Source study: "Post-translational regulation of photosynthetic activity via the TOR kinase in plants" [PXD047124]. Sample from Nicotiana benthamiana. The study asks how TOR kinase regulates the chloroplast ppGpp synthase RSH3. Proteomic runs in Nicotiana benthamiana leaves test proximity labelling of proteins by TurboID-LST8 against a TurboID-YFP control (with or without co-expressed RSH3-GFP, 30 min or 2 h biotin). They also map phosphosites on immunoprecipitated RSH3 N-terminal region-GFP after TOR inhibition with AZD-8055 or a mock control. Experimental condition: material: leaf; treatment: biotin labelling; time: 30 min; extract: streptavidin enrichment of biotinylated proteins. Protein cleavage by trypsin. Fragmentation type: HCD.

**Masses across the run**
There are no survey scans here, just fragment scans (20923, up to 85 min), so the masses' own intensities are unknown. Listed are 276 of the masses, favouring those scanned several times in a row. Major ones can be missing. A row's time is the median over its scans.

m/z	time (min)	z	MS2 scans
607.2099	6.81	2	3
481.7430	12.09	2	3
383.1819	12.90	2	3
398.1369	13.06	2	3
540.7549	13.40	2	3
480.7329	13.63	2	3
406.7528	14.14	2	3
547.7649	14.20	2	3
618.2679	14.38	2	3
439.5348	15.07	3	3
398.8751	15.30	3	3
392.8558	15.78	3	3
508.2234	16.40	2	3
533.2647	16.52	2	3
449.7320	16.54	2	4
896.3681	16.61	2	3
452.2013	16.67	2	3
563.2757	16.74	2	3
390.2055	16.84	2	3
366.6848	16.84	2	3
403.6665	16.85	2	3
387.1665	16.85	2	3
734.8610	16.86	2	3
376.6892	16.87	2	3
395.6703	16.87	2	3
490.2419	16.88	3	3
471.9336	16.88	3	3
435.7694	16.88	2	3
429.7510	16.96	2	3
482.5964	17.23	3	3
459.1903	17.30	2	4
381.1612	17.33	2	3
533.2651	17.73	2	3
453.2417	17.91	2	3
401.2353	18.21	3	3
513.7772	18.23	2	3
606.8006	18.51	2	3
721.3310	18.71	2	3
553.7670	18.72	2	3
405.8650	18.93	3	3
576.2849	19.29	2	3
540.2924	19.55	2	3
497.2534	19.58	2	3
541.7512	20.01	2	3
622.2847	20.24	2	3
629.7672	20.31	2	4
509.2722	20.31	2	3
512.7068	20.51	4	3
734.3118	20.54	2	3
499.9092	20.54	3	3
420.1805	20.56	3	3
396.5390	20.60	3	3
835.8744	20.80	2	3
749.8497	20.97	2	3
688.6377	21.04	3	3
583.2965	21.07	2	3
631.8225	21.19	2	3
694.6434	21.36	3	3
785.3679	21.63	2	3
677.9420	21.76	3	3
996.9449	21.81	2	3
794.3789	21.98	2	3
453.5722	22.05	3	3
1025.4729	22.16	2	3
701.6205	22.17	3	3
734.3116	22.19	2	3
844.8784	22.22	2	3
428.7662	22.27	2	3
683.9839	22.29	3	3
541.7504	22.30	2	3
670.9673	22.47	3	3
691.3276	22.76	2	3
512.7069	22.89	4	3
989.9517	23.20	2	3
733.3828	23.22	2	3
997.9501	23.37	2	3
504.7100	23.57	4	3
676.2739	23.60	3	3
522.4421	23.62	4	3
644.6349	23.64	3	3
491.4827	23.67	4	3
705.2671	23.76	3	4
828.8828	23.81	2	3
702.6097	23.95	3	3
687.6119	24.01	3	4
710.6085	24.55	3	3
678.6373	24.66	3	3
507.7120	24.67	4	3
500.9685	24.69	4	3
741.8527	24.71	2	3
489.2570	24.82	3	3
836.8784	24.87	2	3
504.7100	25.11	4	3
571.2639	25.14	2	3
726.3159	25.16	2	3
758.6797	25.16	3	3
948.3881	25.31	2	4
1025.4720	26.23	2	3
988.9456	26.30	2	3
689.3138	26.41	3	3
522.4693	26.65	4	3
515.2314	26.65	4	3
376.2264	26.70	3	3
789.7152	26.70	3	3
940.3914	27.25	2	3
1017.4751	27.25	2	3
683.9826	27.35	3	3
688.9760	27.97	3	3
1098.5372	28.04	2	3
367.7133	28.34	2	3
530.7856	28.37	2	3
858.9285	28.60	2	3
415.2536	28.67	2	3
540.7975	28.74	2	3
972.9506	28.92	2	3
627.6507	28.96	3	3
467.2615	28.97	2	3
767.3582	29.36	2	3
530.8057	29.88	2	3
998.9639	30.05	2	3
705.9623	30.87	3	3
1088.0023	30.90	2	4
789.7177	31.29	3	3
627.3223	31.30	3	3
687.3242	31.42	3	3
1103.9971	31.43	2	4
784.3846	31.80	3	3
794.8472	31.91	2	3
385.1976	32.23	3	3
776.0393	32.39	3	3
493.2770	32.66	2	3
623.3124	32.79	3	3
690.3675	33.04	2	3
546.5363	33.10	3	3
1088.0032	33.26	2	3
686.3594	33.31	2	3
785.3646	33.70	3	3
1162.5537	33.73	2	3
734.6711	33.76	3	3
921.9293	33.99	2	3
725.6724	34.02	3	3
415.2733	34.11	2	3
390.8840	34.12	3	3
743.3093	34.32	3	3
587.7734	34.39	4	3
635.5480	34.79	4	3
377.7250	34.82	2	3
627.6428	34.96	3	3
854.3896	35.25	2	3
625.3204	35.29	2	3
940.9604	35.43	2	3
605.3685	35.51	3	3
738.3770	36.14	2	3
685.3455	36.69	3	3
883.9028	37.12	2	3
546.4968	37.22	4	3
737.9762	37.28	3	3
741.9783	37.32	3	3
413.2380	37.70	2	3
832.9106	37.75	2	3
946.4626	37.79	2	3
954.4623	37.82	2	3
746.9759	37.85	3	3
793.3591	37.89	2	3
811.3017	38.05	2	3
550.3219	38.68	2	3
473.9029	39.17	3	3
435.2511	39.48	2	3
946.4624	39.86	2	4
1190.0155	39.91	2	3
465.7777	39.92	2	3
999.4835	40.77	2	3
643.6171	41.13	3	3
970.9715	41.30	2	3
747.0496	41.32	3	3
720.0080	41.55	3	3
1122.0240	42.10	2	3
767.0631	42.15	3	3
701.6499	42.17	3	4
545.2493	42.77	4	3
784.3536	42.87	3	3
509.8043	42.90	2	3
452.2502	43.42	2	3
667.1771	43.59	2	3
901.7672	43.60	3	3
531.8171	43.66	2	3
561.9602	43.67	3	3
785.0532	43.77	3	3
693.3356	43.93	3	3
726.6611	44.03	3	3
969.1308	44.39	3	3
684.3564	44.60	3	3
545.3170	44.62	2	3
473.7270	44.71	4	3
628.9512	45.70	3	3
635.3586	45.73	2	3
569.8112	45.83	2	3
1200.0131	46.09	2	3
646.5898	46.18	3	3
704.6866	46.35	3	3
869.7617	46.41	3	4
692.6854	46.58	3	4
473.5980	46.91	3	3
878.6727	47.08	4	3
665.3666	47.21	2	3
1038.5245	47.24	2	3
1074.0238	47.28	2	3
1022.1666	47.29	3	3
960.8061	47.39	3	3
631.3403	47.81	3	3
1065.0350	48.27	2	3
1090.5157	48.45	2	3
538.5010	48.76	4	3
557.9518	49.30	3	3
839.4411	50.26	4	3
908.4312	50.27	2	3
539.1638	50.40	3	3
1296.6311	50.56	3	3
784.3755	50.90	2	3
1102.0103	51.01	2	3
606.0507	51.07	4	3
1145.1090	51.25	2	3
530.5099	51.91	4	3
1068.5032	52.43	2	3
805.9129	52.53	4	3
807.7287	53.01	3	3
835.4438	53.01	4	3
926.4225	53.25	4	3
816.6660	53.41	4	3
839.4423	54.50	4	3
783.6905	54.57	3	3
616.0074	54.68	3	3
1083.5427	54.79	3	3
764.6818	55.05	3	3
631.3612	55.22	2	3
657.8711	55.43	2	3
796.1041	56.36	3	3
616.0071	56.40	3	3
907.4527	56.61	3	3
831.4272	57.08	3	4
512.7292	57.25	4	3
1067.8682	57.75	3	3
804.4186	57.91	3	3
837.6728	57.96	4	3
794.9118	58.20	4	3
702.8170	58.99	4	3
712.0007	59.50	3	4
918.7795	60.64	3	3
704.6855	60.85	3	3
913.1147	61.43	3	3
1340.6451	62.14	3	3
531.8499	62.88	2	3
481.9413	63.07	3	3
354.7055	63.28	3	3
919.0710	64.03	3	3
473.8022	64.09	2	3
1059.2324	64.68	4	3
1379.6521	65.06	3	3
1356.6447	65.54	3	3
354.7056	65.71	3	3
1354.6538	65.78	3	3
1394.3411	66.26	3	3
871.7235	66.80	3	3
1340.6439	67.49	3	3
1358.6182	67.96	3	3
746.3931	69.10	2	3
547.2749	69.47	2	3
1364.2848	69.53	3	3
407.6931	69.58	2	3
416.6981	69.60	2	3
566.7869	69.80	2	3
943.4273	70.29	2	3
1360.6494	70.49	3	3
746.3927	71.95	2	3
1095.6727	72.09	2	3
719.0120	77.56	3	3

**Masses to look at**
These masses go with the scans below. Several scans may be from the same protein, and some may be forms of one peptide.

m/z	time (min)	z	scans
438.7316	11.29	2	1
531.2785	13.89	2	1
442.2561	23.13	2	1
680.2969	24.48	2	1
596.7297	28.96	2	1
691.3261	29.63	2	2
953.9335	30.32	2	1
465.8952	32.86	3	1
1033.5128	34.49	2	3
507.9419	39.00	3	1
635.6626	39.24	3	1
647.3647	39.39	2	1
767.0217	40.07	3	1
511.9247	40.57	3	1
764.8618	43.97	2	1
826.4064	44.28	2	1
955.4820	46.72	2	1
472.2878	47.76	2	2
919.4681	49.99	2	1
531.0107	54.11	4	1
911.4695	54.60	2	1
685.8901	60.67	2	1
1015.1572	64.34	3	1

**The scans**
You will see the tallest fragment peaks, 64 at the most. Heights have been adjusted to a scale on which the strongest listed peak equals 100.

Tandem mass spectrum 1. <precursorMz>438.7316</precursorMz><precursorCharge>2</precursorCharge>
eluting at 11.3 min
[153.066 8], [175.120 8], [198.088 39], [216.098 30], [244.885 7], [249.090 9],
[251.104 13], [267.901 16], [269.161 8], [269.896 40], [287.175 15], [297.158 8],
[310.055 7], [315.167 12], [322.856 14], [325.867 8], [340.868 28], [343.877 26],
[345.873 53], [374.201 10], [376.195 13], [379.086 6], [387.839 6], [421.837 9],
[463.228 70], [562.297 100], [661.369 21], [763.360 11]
Fragment ions: 175.120 is y(1); 376.195 is y(4); 463.228 is y(5); 562.297 is y(6); 661.369 is y(7); 216.098 is b(3); 315.167 is b(4); 198.088 is b(3)-H2O; 297.158 is b(4)-H2O; 287.175 is a(4)
Suggested sequence: GSAVVSGGSR, high

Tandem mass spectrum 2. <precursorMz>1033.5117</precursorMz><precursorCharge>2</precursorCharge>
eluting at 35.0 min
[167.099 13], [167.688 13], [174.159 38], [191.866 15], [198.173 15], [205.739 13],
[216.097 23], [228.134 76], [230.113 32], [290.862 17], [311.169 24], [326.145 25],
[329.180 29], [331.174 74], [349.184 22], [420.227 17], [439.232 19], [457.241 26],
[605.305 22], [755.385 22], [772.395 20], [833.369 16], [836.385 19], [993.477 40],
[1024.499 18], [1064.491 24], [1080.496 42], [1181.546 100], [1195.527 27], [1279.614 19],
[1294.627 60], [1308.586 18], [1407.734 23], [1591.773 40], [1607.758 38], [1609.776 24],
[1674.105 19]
Fragment ions: none
Suggested sequence: no reliable match

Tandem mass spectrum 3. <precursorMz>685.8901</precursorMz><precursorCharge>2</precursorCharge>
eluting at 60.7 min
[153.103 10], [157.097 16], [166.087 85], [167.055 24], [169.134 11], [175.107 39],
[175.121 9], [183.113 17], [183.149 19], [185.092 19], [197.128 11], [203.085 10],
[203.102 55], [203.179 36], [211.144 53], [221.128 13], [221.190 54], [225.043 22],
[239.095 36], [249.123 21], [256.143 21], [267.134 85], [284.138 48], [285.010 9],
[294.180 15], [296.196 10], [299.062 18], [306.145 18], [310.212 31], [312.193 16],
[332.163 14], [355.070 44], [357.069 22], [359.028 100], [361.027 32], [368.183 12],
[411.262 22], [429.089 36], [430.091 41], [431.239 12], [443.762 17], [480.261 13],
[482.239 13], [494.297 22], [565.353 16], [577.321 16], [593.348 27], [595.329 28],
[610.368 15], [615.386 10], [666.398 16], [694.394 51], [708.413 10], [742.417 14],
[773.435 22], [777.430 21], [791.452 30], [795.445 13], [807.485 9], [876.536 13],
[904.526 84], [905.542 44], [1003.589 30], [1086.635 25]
Fragment ions: 166.087 is y(1); 267.134 is y(2); 368.183 is y(3); 211.144 is b(2); 310.212 is b(3); 593.348 is b(5); 791.452 is b(7); 904.526 is b(8); 1003.589 is b(9); 249.123 is y(2)-H2O; 773.435 is b(7)-H2O; 1086.635 is b(10)-H2O; 183.149 is a(2); 565.353 is a(5); 876.536 is a(8); 294.180 is int. PVP; 312.193 is int. PTL; 411.262 is int. PTLV; 480.261 is int. PVPW; 482.239 is int. PWPT; 595.329 is int. PWPTL; 694.394 is int. PWPTLV
Suggested sequence: LPVPWPTLVTTF, high

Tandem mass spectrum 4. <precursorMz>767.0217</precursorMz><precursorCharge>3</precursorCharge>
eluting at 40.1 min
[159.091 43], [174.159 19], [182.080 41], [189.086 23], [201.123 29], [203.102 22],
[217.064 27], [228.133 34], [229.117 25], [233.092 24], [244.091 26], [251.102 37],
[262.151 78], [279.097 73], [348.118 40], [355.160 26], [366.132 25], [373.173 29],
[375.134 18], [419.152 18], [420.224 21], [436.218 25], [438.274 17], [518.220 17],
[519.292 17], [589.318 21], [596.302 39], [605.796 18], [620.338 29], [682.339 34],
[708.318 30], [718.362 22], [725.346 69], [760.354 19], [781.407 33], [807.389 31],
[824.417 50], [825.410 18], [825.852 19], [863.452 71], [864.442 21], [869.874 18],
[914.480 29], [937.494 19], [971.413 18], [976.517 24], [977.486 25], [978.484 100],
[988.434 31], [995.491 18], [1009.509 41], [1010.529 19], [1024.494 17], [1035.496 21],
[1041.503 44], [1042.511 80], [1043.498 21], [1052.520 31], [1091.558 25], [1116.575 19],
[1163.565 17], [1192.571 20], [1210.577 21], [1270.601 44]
Fragment ions: 596.302 is y(4); 725.346 is y(5); 824.417 is y(6); 937.494 is y(7); 1052.520 is y(8); 189.086 is b(2); 518.220 is b(5); 760.354 is b(7); 988.434 is b(9); 708.318 is y(5)-NH3; 807.389 is y(6)-NH3; 1035.496 is y(8)-NH3; 1163.565 is y(9)-NH3; 971.413 is b(9)-NH3; 375.134 is int. MQD
Suggested sequence: TSQNSELNNMQDLVEDYK(carb)K, medium or TSQNSELNNMQDLVEDYKK(carb), very low
The peaks do not settle the modification site.

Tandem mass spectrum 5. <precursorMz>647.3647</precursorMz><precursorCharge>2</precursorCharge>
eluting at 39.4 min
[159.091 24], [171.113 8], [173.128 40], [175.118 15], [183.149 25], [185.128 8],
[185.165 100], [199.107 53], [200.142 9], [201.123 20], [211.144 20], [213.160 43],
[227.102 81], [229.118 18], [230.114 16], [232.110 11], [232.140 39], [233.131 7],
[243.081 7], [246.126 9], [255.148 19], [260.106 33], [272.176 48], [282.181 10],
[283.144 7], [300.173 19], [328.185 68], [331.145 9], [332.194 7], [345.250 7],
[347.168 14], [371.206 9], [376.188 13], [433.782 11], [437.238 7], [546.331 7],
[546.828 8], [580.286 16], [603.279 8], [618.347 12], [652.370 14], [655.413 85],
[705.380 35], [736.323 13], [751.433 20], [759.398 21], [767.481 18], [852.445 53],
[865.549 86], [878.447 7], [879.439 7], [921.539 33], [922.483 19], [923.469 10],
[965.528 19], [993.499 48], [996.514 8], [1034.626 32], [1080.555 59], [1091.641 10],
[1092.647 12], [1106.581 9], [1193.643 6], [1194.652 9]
Fragment ions: 345.250 is y(3); 618.347 is y(6); 705.380 is y(7); 852.445 is y(8); 965.528 is y(9); 1080.555 is y(10); 1193.643 is y(11); 213.160 is b(2); 328.185 is b(3); 185.165 is a(2); 376.188 is int. DLF; 1194.652 is y(11) isotope
Suggested sequence: VIDLFSSADVVK selected as M+1, fairly high

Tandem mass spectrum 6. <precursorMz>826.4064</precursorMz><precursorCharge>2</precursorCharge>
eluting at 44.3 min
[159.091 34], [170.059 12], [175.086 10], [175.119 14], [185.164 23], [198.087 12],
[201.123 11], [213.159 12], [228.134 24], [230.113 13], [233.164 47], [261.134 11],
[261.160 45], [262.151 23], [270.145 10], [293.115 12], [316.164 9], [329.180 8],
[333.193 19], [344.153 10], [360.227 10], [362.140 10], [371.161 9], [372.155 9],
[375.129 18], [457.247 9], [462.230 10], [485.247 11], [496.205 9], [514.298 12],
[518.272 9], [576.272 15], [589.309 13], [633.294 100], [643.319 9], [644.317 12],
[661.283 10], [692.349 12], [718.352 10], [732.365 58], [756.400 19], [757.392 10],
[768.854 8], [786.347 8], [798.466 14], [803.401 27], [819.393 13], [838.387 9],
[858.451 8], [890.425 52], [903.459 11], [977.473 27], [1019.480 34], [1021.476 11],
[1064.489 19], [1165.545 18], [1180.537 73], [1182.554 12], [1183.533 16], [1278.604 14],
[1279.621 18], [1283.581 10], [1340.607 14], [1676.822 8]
Fragment ions: none
Suggested sequence: unidentified

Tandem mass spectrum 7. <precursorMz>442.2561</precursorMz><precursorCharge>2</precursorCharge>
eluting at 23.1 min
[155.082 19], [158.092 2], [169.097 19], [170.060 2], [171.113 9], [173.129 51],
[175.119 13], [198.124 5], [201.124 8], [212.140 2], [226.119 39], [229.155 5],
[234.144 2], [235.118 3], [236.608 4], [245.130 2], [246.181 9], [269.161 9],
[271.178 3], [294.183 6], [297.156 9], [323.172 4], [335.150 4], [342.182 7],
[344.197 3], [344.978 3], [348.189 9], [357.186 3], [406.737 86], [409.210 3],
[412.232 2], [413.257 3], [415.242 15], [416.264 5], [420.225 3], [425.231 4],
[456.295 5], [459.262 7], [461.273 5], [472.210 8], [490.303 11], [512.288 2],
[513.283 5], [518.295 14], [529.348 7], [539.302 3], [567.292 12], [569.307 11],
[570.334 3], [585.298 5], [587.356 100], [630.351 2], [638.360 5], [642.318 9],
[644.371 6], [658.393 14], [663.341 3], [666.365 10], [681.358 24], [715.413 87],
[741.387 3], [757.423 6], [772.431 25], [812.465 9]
Fragment ions: 246.181 is y(2); 490.303 is y(4); 587.356 is y(5); 294.183 is y(5)++; 658.393 is y(6); 715.413 is y(7); 812.465 is y(8); 406.737 is y(8)++; 169.097 is b(2); 226.119 is b(3); 297.156 is b(4); 229.155 is y(2)-NH3; 570.334 is y(5)-NH3; 198.124 is a(3); 269.161 is a(4); 155.082 is int. PG; 245.130 is int. PF; 323.172 is int. PGAP; 342.182 is int. PPF; 344.197 is int. PFV; 420.225 is int. PGAPP; 567.292 is int. PGAPPF
Suggested sequence: APGAPPFVK, high

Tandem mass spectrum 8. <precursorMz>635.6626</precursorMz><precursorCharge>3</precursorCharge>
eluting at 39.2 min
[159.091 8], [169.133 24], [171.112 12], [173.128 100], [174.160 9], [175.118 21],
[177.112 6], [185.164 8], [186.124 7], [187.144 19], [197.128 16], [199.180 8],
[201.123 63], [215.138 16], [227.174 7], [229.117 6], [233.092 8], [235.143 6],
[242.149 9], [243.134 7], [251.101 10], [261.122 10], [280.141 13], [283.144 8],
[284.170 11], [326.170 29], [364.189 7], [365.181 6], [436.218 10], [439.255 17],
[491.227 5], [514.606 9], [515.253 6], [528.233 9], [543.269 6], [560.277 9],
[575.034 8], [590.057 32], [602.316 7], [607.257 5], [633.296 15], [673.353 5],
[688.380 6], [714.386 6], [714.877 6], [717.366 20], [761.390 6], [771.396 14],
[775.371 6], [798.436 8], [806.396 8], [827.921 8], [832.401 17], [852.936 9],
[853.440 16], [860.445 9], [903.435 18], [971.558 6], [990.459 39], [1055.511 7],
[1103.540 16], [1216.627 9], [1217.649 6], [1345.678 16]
Fragment ions: 284.170 is y(2); 717.366 is y(6); 832.401 is y(7); 903.435 is y(8); 990.459 is y(9); 1103.540 is y(10); 1216.627 is y(11); 1345.678 is y(12); 673.353 is y(12)++; 771.396 is y(14)++; 514.606 is y(14)+++; 852.936 is y(15)++; 201.123 is b(2); 364.189 is b(3); 543.269 is y(10)-H2O++; 173.128 is a(2); 169.133 is int. PV-CO; 197.128 is int. PV; 199.180 is int. LL-CO; 215.138 is int. EL-CO; 227.174 is int. LL; 229.117 is int. VE; 243.134 is int. EL; 261.122 is int. YP; 326.170 is int. PVE; 439.255 is int. PVEL; 853.440 is y(15)++ isotope
Suggested sequence: TVYPVELLSADGVNYHK, high

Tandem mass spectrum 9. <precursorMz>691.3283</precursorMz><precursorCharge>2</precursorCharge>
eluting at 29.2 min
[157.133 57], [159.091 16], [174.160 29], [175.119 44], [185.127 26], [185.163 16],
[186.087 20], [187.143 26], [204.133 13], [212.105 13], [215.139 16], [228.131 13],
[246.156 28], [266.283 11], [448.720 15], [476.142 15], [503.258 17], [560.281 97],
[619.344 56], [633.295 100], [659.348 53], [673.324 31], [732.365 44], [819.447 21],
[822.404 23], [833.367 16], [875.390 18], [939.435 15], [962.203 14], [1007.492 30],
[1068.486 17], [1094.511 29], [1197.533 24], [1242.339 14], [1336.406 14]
Fragment ions: none
Suggested sequence: no confident match

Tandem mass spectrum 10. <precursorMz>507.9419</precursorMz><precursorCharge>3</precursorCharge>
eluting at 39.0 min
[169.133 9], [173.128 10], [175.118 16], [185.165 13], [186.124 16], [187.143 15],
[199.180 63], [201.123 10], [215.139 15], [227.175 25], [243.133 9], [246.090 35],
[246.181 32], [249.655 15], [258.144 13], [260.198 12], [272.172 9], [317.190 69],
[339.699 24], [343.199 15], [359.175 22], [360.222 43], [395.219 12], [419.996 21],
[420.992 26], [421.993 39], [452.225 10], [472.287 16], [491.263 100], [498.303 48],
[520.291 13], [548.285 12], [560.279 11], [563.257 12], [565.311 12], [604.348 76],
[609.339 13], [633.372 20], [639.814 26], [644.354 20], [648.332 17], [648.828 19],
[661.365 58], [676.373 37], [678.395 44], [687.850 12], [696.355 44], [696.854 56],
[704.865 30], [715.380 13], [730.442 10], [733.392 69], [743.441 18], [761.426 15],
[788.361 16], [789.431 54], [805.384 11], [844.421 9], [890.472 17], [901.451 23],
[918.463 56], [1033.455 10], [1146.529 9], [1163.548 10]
Fragment ions: 246.181 is y(2); 360.222 is y(3); 491.263 is y(4); 604.348 is y(5); 733.392 is y(6); 704.865 is y(11)++; 227.175 is b(2); 498.303 is b(4); 249.655 is b(4)++; 661.365 is b(5); 789.431 is b(6); 395.219 is b(6)++; 918.463 is b(7); 343.199 is y(3)-NH3; 715.380 is y(6)-H2O; 844.421 is y(7)-NH3; 639.814 is y(10)-NH3++; 696.355 is y(11)-NH3++; 901.451 is b(7)-NH3; 199.180 is a(2); 633.372 is a(5); 761.426 is a(6); 890.472 is a(7); 215.139 is int. EL-CO; 243.133 is int. EL; 246.090 is int. MN; 359.175 is int. LMN; 548.285 is int. LRDY; 563.257 is int. RDYQ; 696.854 is y(11)-NH3++ isotope
Suggested sequence: LLRDYQELMNVK, high

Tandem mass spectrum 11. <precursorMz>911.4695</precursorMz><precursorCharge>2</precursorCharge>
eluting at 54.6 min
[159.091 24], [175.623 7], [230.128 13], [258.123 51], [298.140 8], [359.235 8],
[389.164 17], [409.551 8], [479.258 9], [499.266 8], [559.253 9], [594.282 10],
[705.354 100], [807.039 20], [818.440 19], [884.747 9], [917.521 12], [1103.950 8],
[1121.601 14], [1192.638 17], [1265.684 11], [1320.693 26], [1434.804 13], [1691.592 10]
Fragment ions: 479.258 is y(4); 705.354 is y(6); 818.440 is y(7); 917.521 is y(8); 1121.601 is y(10); 1192.638 is y(11); 1320.693 is y(13); 258.123 is b(2); 389.164 is b(3); 230.128 is a(2); 298.140 is int. PEA; 559.253 is int. PEAFN; 159.091 is W immonium
Suggested sequence: WAMLGAAGFVIPEAFNK, high

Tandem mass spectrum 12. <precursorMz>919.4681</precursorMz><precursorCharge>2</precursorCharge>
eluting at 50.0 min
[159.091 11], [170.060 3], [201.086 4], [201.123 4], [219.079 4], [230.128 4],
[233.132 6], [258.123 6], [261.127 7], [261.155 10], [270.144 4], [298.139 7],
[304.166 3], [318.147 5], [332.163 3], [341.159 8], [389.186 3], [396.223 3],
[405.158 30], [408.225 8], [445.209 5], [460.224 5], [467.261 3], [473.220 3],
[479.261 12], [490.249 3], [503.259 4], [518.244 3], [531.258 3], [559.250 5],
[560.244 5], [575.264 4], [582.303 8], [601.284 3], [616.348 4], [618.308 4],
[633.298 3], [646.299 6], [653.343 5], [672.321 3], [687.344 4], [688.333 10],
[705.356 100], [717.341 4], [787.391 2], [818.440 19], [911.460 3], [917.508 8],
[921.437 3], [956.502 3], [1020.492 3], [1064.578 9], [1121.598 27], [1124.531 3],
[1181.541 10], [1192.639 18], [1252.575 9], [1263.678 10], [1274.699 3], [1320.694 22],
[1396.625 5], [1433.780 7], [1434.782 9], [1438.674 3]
Compared with scan 11, this peptide measures about 16.00 Da heavier. The peaks in common include that scan's b(2), y(4), y(6), y(7), y(8), y(10), y(11) and y(13). Shifted by that mass: that scan's b(3) to 405.158.
Fragment ions: 261.155 is y(2); 408.225 is y(3); 479.261 is y(4); 705.356 is y(6); 818.440 is y(7); 917.508 is y(8); 1064.578 is y(9); 1121.598 is y(10); 1192.639 is y(11); 1263.678 is y(12); 1320.694 is y(13); 1433.780 is y(14); 258.123 is b(2); 405.158 is b(3); 518.244 is b(4); 575.264 is b(5); 646.299 is b(6); 717.341 is b(7); 921.437 is b(9); 1020.492 is b(10); 687.344 is y(6)-H2O; 688.333 is y(6)-NH3; 341.159 is b(3)-CH4SO; 582.303 is b(6)-CH4SO; 653.343 is b(7)-CH4SO; 956.502 is b(10)-CH4SO; 230.128 is a(2); 490.249 is a(4); 618.308 is a(6); 201.086 is int. EA; 219.079 is int. AM(ox); 233.132 is int. M(ox)L-CO; 261.127 is int. M(ox)L; 298.139 is int. PEA; 304.166 is int. GFV; 318.147 is int. M(ox)LG; 332.163 is int. AM(ox)L; 389.186 is int. AM(ox)LG; 445.209 is int. PEAF; 559.250 is int. PEAFN; 159.091 is W immonium; 1434.782 is y(14) isotope
Suggested sequence: WAM(ox)LGAAGFVIPEAFNK, high

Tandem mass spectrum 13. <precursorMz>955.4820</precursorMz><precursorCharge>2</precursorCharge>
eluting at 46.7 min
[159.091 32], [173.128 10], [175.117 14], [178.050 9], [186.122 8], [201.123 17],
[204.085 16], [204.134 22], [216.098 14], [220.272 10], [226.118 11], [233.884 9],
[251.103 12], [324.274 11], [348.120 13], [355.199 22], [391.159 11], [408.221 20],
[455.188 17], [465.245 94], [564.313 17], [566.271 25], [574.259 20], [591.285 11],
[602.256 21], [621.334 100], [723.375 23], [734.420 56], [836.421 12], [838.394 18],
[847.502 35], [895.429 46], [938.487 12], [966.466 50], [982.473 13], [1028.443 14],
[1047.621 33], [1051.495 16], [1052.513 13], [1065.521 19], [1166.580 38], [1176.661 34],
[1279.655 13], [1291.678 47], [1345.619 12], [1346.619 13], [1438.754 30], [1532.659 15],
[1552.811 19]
Fragment ions: 204.134 is y(2); 408.221 is y(4); 465.245 is y(5); 564.313 is y(6); 621.334 is y(7); 734.420 is y(8); 847.502 is y(9); 1047.621 is y(11); 1176.661 is y(12); 1291.678 is y(13); 1438.754 is y(14); 1552.811 is y(15); 186.122 is y(2)-H2O; 226.118 is b(3)-H2O; 455.188 is b(5)-NH3; 602.256 is b(6)-NH3; 173.128 is int. SL-CO; 201.123 is int. SL; 216.098 is int. TN
Suggested sequence: AATNNFDESLLLGVGGFGK, high

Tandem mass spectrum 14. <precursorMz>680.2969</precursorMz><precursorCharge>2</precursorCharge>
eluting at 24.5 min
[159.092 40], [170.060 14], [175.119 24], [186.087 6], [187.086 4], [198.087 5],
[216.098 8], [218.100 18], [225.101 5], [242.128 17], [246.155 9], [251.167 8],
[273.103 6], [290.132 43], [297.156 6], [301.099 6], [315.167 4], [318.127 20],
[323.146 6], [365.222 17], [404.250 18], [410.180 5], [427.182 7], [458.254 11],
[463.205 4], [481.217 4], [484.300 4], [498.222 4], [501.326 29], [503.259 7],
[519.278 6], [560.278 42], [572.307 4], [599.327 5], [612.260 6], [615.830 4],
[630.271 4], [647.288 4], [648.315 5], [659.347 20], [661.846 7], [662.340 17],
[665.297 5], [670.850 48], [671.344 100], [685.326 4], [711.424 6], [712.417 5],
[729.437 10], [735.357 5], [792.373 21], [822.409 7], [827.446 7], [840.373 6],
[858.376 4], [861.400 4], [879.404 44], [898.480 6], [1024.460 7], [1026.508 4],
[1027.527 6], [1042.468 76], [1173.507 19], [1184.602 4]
Fragment ions: 404.250 is y(4); 519.278 is y(5); 648.315 is y(6); 735.357 is y(7); 792.373 is y(8); 879.404 is y(9); 1042.468 is y(10); 1173.507 is y(11); 318.127 is b(2); 861.400 is y(9)-H2O; 1024.460 is y(10)-H2O; 290.132 is a(2); 159.092 is W immonium
Suggested sequence: WMYSGSEDGTVK, high

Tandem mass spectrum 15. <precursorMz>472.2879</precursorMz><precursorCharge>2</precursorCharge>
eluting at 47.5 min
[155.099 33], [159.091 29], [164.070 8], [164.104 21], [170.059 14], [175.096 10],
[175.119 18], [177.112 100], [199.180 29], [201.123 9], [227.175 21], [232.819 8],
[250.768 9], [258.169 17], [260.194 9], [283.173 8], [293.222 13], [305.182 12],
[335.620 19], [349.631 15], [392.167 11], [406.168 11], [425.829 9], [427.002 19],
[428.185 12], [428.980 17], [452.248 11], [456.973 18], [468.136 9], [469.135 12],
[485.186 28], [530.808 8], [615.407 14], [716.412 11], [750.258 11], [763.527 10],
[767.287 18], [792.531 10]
Fragment ions: none
Suggested sequence: none found

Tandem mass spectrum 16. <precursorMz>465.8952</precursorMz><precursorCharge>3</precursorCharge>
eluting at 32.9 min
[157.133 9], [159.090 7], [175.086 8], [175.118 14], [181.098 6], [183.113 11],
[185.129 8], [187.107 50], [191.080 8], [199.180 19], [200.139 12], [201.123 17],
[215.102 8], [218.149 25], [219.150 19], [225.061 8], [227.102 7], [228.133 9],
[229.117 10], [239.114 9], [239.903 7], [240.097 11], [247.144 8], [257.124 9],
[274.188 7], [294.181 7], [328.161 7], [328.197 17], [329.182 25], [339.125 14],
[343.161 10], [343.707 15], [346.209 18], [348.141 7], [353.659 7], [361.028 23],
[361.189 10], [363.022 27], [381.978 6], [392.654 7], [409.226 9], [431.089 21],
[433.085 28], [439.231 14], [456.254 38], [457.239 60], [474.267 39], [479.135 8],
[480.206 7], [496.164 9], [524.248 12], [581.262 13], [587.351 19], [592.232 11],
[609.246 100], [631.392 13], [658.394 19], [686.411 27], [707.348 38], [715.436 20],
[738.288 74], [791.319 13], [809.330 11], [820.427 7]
Fragment ions: 218.149 is y(2); 346.209 is y(3); 474.267 is y(4); 587.351 is y(5); 294.181 is y(5)++; 658.394 is y(6); 228.133 is b(2); 343.161 is b(3); 609.246 is b(5); 738.288 is b(6); 809.330 is b(7); 201.123 is y(2)-NH3; 328.197 is y(3)-H2O; 329.182 is y(3)-NH3; 456.254 is y(4)-H2O; 457.239 is y(4)-NH3; 791.319 is b(7)-H2O; 200.139 is a(2); 157.133 is int. AL-CO; 185.129 is int. AL; 229.117 is int. DL; 257.124 is int. QQ; 328.161 is int. QQA; 496.164 is int. NDLE(al)
Suggested sequence: LNDLEEALQQAK + an aluminium ion in place of three protons (+23.958 Da) (site open), fairly high

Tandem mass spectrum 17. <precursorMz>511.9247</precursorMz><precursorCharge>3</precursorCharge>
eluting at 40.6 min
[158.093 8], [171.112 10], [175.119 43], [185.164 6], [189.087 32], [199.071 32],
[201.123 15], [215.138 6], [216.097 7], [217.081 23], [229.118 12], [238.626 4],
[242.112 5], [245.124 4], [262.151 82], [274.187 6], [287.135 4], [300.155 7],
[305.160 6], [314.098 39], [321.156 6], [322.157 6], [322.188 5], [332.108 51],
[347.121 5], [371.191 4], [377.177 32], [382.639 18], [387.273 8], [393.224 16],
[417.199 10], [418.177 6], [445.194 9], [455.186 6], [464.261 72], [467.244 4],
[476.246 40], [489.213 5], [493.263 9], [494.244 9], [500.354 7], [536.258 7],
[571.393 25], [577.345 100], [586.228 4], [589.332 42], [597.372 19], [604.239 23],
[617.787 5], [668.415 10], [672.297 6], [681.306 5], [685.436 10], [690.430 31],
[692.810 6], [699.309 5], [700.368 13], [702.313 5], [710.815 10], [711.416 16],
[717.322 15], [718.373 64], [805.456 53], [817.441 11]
Fragment ions: 175.119 is y(1); 262.151 is y(2); 377.177 is y(3); 476.246 is y(4); 238.626 is y(4)++; 589.332 is y(5); 718.373 is y(6); 817.441 is y(7); 418.177 is b(4); 489.213 is b(5); 604.239 is b(6); 717.322 is b(7); 158.093 is y(1)-NH3; 245.124 is y(2)-NH3; 700.368 is y(6)-H2O; 586.228 is b(6)-H2O; 699.309 is b(7)-H2O; 287.135 is int. SQA; 300.155 is int. ADL; 371.191 is int. AADL
Suggested sequence: MSQAADLVELVDSR, high

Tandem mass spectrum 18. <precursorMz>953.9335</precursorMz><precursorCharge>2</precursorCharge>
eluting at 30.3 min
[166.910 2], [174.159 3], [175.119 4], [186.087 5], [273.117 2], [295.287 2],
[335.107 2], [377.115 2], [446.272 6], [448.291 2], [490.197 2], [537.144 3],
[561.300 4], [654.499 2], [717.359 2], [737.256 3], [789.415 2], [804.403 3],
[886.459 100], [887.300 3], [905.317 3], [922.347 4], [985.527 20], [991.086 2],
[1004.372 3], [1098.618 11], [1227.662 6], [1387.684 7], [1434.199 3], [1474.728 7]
Fragment ions: 175.119 is y(1); 446.272 is y(4); 561.300 is y(5); 789.415 is y(7); 886.459 is y(8); 985.527 is y(9); 1098.618 is y(10); 1227.662 is y(11); 1387.684 is y(12); 1474.728 is y(13); 186.087 is b(2); 273.117 is b(3); 922.347 is b(8); 905.317 is b(8)-NH3; 1004.372 is b(9)-NH3; 377.115 is int. SC(cam)E; 490.197 is int. SC(cam)EL; 537.144 is int. C(cam)SC(cam)E
Suggested sequence: ANSC(cam)SC(cam)ELVPEVDTAVR, high

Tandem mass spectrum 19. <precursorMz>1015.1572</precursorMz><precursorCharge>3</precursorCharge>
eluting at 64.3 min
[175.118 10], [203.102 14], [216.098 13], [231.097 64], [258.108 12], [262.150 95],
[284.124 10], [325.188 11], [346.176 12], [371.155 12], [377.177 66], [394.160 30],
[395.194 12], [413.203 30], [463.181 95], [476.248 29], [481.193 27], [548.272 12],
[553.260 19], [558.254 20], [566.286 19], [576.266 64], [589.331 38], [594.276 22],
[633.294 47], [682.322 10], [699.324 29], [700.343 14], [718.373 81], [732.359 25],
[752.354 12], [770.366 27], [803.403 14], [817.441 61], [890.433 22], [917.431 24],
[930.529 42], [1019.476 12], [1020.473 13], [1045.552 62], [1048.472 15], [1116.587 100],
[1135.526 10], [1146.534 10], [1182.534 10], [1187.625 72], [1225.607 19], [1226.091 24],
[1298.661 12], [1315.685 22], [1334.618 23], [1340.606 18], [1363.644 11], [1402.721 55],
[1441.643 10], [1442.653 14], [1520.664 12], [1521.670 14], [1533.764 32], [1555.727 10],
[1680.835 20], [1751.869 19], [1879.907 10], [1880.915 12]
Against scan 17, this peptide measures about 1509.70 Da heavier. Recurring here: that scan's y(1), y(2), y(3), y(4), y(5), y(6) and y(7).
Fragment ions: 175.118 is y(1); 262.150 is y(2); 377.177 is y(3); 476.248 is y(4); 589.331 is y(5); 718.373 is y(6); 817.441 is y(7); 930.529 is y(8); 1045.552 is y(9); 1116.587 is y(10); 1187.625 is y(11); 1315.685 is y(12); 1402.721 is y(13); 1533.764 is y(14); 1680.835 is y(15); 1751.869 is y(16); 1879.907 is y(17); 1225.607 is y(23)++; 231.097 is b(2); 394.160 is b(3); 481.193 is b(4); 594.276 is b(5); 1363.644 is b(13); 1298.661 is y(12)-NH3; 463.181 is b(4)-H2O; 576.266 is b(5)-H2O; 1146.534 is b(11)-H2O; 203.102 is a(2); 566.286 is a(5); 216.098 is int. SQ; 258.108 is int. AAD; 284.124 is int. PDA; 371.155 is int. PDAS; 413.203 is int. SIPD; 1880.915 is y(17) isotope
Suggested sequence: TEYSIPDASSIQAFMSQAADLVELVDSR, high

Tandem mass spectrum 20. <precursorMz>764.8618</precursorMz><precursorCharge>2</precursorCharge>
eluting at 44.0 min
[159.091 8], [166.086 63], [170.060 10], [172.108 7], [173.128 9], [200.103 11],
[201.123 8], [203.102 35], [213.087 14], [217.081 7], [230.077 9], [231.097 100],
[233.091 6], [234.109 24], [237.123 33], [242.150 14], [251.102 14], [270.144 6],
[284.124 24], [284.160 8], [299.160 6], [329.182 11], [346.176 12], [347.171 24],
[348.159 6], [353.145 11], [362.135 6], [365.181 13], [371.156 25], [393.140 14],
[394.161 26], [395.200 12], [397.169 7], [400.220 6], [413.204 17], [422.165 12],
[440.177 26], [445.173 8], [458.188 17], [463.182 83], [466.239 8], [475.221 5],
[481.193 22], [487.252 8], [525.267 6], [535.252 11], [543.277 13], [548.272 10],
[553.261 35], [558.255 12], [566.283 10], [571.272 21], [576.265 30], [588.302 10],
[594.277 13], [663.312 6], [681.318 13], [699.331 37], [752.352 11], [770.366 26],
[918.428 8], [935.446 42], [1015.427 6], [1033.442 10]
Compared with scan 19, this peptide measures about 1514.74 Da lighter. Shared peaks include that scan's b(2), b(3), b(4) and b(5). Moved by the same mass: scan 19's y(16) to 237.123 (y(2) here).
Fragment ions: 166.086 is y(1); 237.123 is y(2); 365.181 is y(3); 935.446 is y(9); 231.097 is b(2); 394.161 is b(3); 481.193 is b(4); 594.277 is b(5); 347.171 is y(3)-H2O; 348.159 is y(3)-NH3; 548.272 is y(5)-NH3; 918.428 is y(9)-NH3; 213.087 is b(2)-H2O; 463.182 is b(4)-H2O; 576.265 is b(5)-H2O; 1033.442 is b(10)-H2O; 203.102 is a(2); 566.283 is a(5); 172.108 is int. QA-CO; 173.128 is int. SI-CO; 200.103 is int. QA; 201.123 is int. SI; 233.091 is int. YS-H2O; 242.150 is int. IQ; 251.102 is int. YS; 284.124 is int. PDA; 329.182 is int. SIQ; 371.156 is int. PDAS; 400.220 is int. SIQA; 413.204 is int. SIPD; 458.188 is int. PDASS; 571.272 is int. PDASSI
Suggested sequence: TEYSIPDASSIQAF, high

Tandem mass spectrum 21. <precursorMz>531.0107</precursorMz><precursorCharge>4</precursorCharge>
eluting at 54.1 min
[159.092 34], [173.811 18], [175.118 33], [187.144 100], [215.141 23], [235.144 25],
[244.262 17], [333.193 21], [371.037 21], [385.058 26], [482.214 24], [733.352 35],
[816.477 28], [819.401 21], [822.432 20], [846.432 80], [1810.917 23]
Fragment ions: none
Suggested sequence: not identified

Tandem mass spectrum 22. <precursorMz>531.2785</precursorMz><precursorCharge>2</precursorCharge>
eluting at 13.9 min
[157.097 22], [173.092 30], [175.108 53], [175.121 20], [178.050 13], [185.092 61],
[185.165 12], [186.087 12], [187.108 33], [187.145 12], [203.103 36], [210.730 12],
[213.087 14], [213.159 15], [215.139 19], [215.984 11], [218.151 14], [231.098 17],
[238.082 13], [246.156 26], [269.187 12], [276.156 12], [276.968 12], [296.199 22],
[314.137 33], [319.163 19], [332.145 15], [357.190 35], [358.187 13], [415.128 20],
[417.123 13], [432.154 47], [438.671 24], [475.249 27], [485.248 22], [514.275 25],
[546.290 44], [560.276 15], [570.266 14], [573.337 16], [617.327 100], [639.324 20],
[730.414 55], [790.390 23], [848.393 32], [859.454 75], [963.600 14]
Fragment ions: 276.156 is y(2); 475.249 is y(4); 546.290 is y(5); 617.327 is y(6); 730.414 is y(7); 859.454 is y(8); 203.103 is b(2); 332.145 is b(3); 185.092 is b(2)-H2O; 314.137 is b(3)-H2O; 175.108 is a(2); 213.087 is int. TE-H2O; 231.098 is int. TE
Suggested sequence: TTELAAAQEK, high

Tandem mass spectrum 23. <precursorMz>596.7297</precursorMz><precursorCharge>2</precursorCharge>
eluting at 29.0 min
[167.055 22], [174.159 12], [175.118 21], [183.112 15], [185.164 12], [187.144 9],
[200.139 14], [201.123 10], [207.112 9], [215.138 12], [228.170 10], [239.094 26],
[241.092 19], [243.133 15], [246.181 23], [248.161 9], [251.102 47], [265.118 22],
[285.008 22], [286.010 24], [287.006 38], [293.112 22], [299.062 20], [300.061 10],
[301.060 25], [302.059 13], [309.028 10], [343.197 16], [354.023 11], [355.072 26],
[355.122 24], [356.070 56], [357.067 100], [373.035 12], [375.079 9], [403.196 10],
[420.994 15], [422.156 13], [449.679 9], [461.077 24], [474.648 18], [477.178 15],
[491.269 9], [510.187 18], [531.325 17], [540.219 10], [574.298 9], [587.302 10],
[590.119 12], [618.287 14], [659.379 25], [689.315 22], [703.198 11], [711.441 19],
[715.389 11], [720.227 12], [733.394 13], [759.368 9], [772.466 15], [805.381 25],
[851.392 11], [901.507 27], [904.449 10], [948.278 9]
Fragment ions: 246.181 is y(2); 491.269 is y(4); 733.394 is y(6); 228.170 is y(2)-H2O; 343.197 is y(3)-NH3; 715.389 is y(6)-H2O
Suggested sequence: DYQELMNVK + an iron(III) ion in place of three protons (+52.911 Da) (site open), low

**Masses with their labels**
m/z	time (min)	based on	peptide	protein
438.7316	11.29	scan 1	GSAVVSGGSR	KRT2 of Homo sapiens (or a close relative), a contaminant
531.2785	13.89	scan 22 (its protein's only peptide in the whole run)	TTELAAAQEK	Vacuolar protein-sorting-associated protein 37 homolog 1 (A0A1U7UT28) (rests on one peptide)
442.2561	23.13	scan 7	APGAPPFVK	Biotin carboxyl carrier protein of acetyl-CoA carboxylase (A0A1U7XZP5)
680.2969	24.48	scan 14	WMYSGSEDGTVK	Target of rapamycin complex subunit LST8 (A0A1U7VYJ0)
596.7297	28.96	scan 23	DYQELMNVK plus an iron(III) ion in place of three protons (+52.911 Da), site not determined (only a guess)	KRT2 of Homo sapiens (or a close relative), a contaminant, if the peptide is right
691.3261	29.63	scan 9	unknown	-
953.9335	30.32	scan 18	ANSC(cam)SC(cam)ELVPEVDTAVR	Target of rapamycin complex subunit LST8 (A0A1U7VYJ0)
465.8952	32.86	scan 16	LNDLEEALQQAK with an aluminium ion in place of three protons (+23.958 Da); the site is not settled	KRT2 of Homo sapiens (or a close relative), a contaminant
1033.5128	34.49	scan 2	unknown	-
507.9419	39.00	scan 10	LLRDYQELMNVK	KRT2 of Homo sapiens (or a close relative), a contaminant
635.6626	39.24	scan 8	TVYPVELLSADGVNYHK	Pollen-specific protein SF3-like (A0A1U7XIS4)
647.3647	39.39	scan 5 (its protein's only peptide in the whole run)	VIDLFSSADVVK selected as M+1	40S ribosomal protein S20-2-like (A0A1U7WA25) (rests on one peptide)
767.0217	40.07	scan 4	TSQNSELNNMQDLVEDYK(carb)K (site uncertain)	KRT2 of Homo sapiens (or a close relative), a contaminant
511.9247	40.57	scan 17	MSQAADLVELVDSR	Biotin carboxyl carrier protein of acetyl-CoA carboxylase (A0A1U7XZP5)
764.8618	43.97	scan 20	TEYSIPDASSIQAF	Biotin carboxyl carrier protein of acetyl-CoA carboxylase (A0A1U7XZP5)
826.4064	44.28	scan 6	unknown	-
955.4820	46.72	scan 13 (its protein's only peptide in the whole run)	AATNNFDESLLLGVGGFGK	non-specific serine/threonine protein kinase (A0A1U7XHZ6) (rests on one peptide)
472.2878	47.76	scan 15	unknown	-
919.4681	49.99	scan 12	WAM(ox)LGAAGFVIPEAFNK	Chlorophyll a-b binding protein, chloroplastic (A0A1U7WVM1)
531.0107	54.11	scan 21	unknown	-
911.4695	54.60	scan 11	WAMLGAAGFVIPEAFNK	Chlorophyll a-b binding protein, chloroplastic (A0A1U7WVM1)
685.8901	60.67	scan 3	LPVPWPTLVTTF	gfp
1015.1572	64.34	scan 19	TEYSIPDASSIQAFMSQAADLVELVDSR	Biotin carboxyl carrier protein of acetyl-CoA carboxylase (A0A1U7XZP5)

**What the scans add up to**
- Scans 1, 4, 10 and 16: 4 peptides of Keratin, type II cytoskeletal 2 epidermal (KRT2, P35908, Homo sapiens), a common contaminant. These scans cover residues 25-34, 248-266, 442-453 and 459-470 of its 639 residues. Scan 23 may belong here too.
- Scans 7, 17, 19 and 20: 4 peptides of Biotin carboxyl carrier protein of acetyl-CoA carboxylase (LOC104239501, A0A1U7XZP5, Nicotiana sylvestris). These scans cover residues 85-112 and 199-207 of its 260 residues.
- Scans 14 and 18: 2 peptides of Target of rapamycin complex subunit LST8 (LOC104218311, A0A1U7VYJ0, Nicotiana sylvestris). These scans cover residues 93-104 and 151-167 of its 316 residues.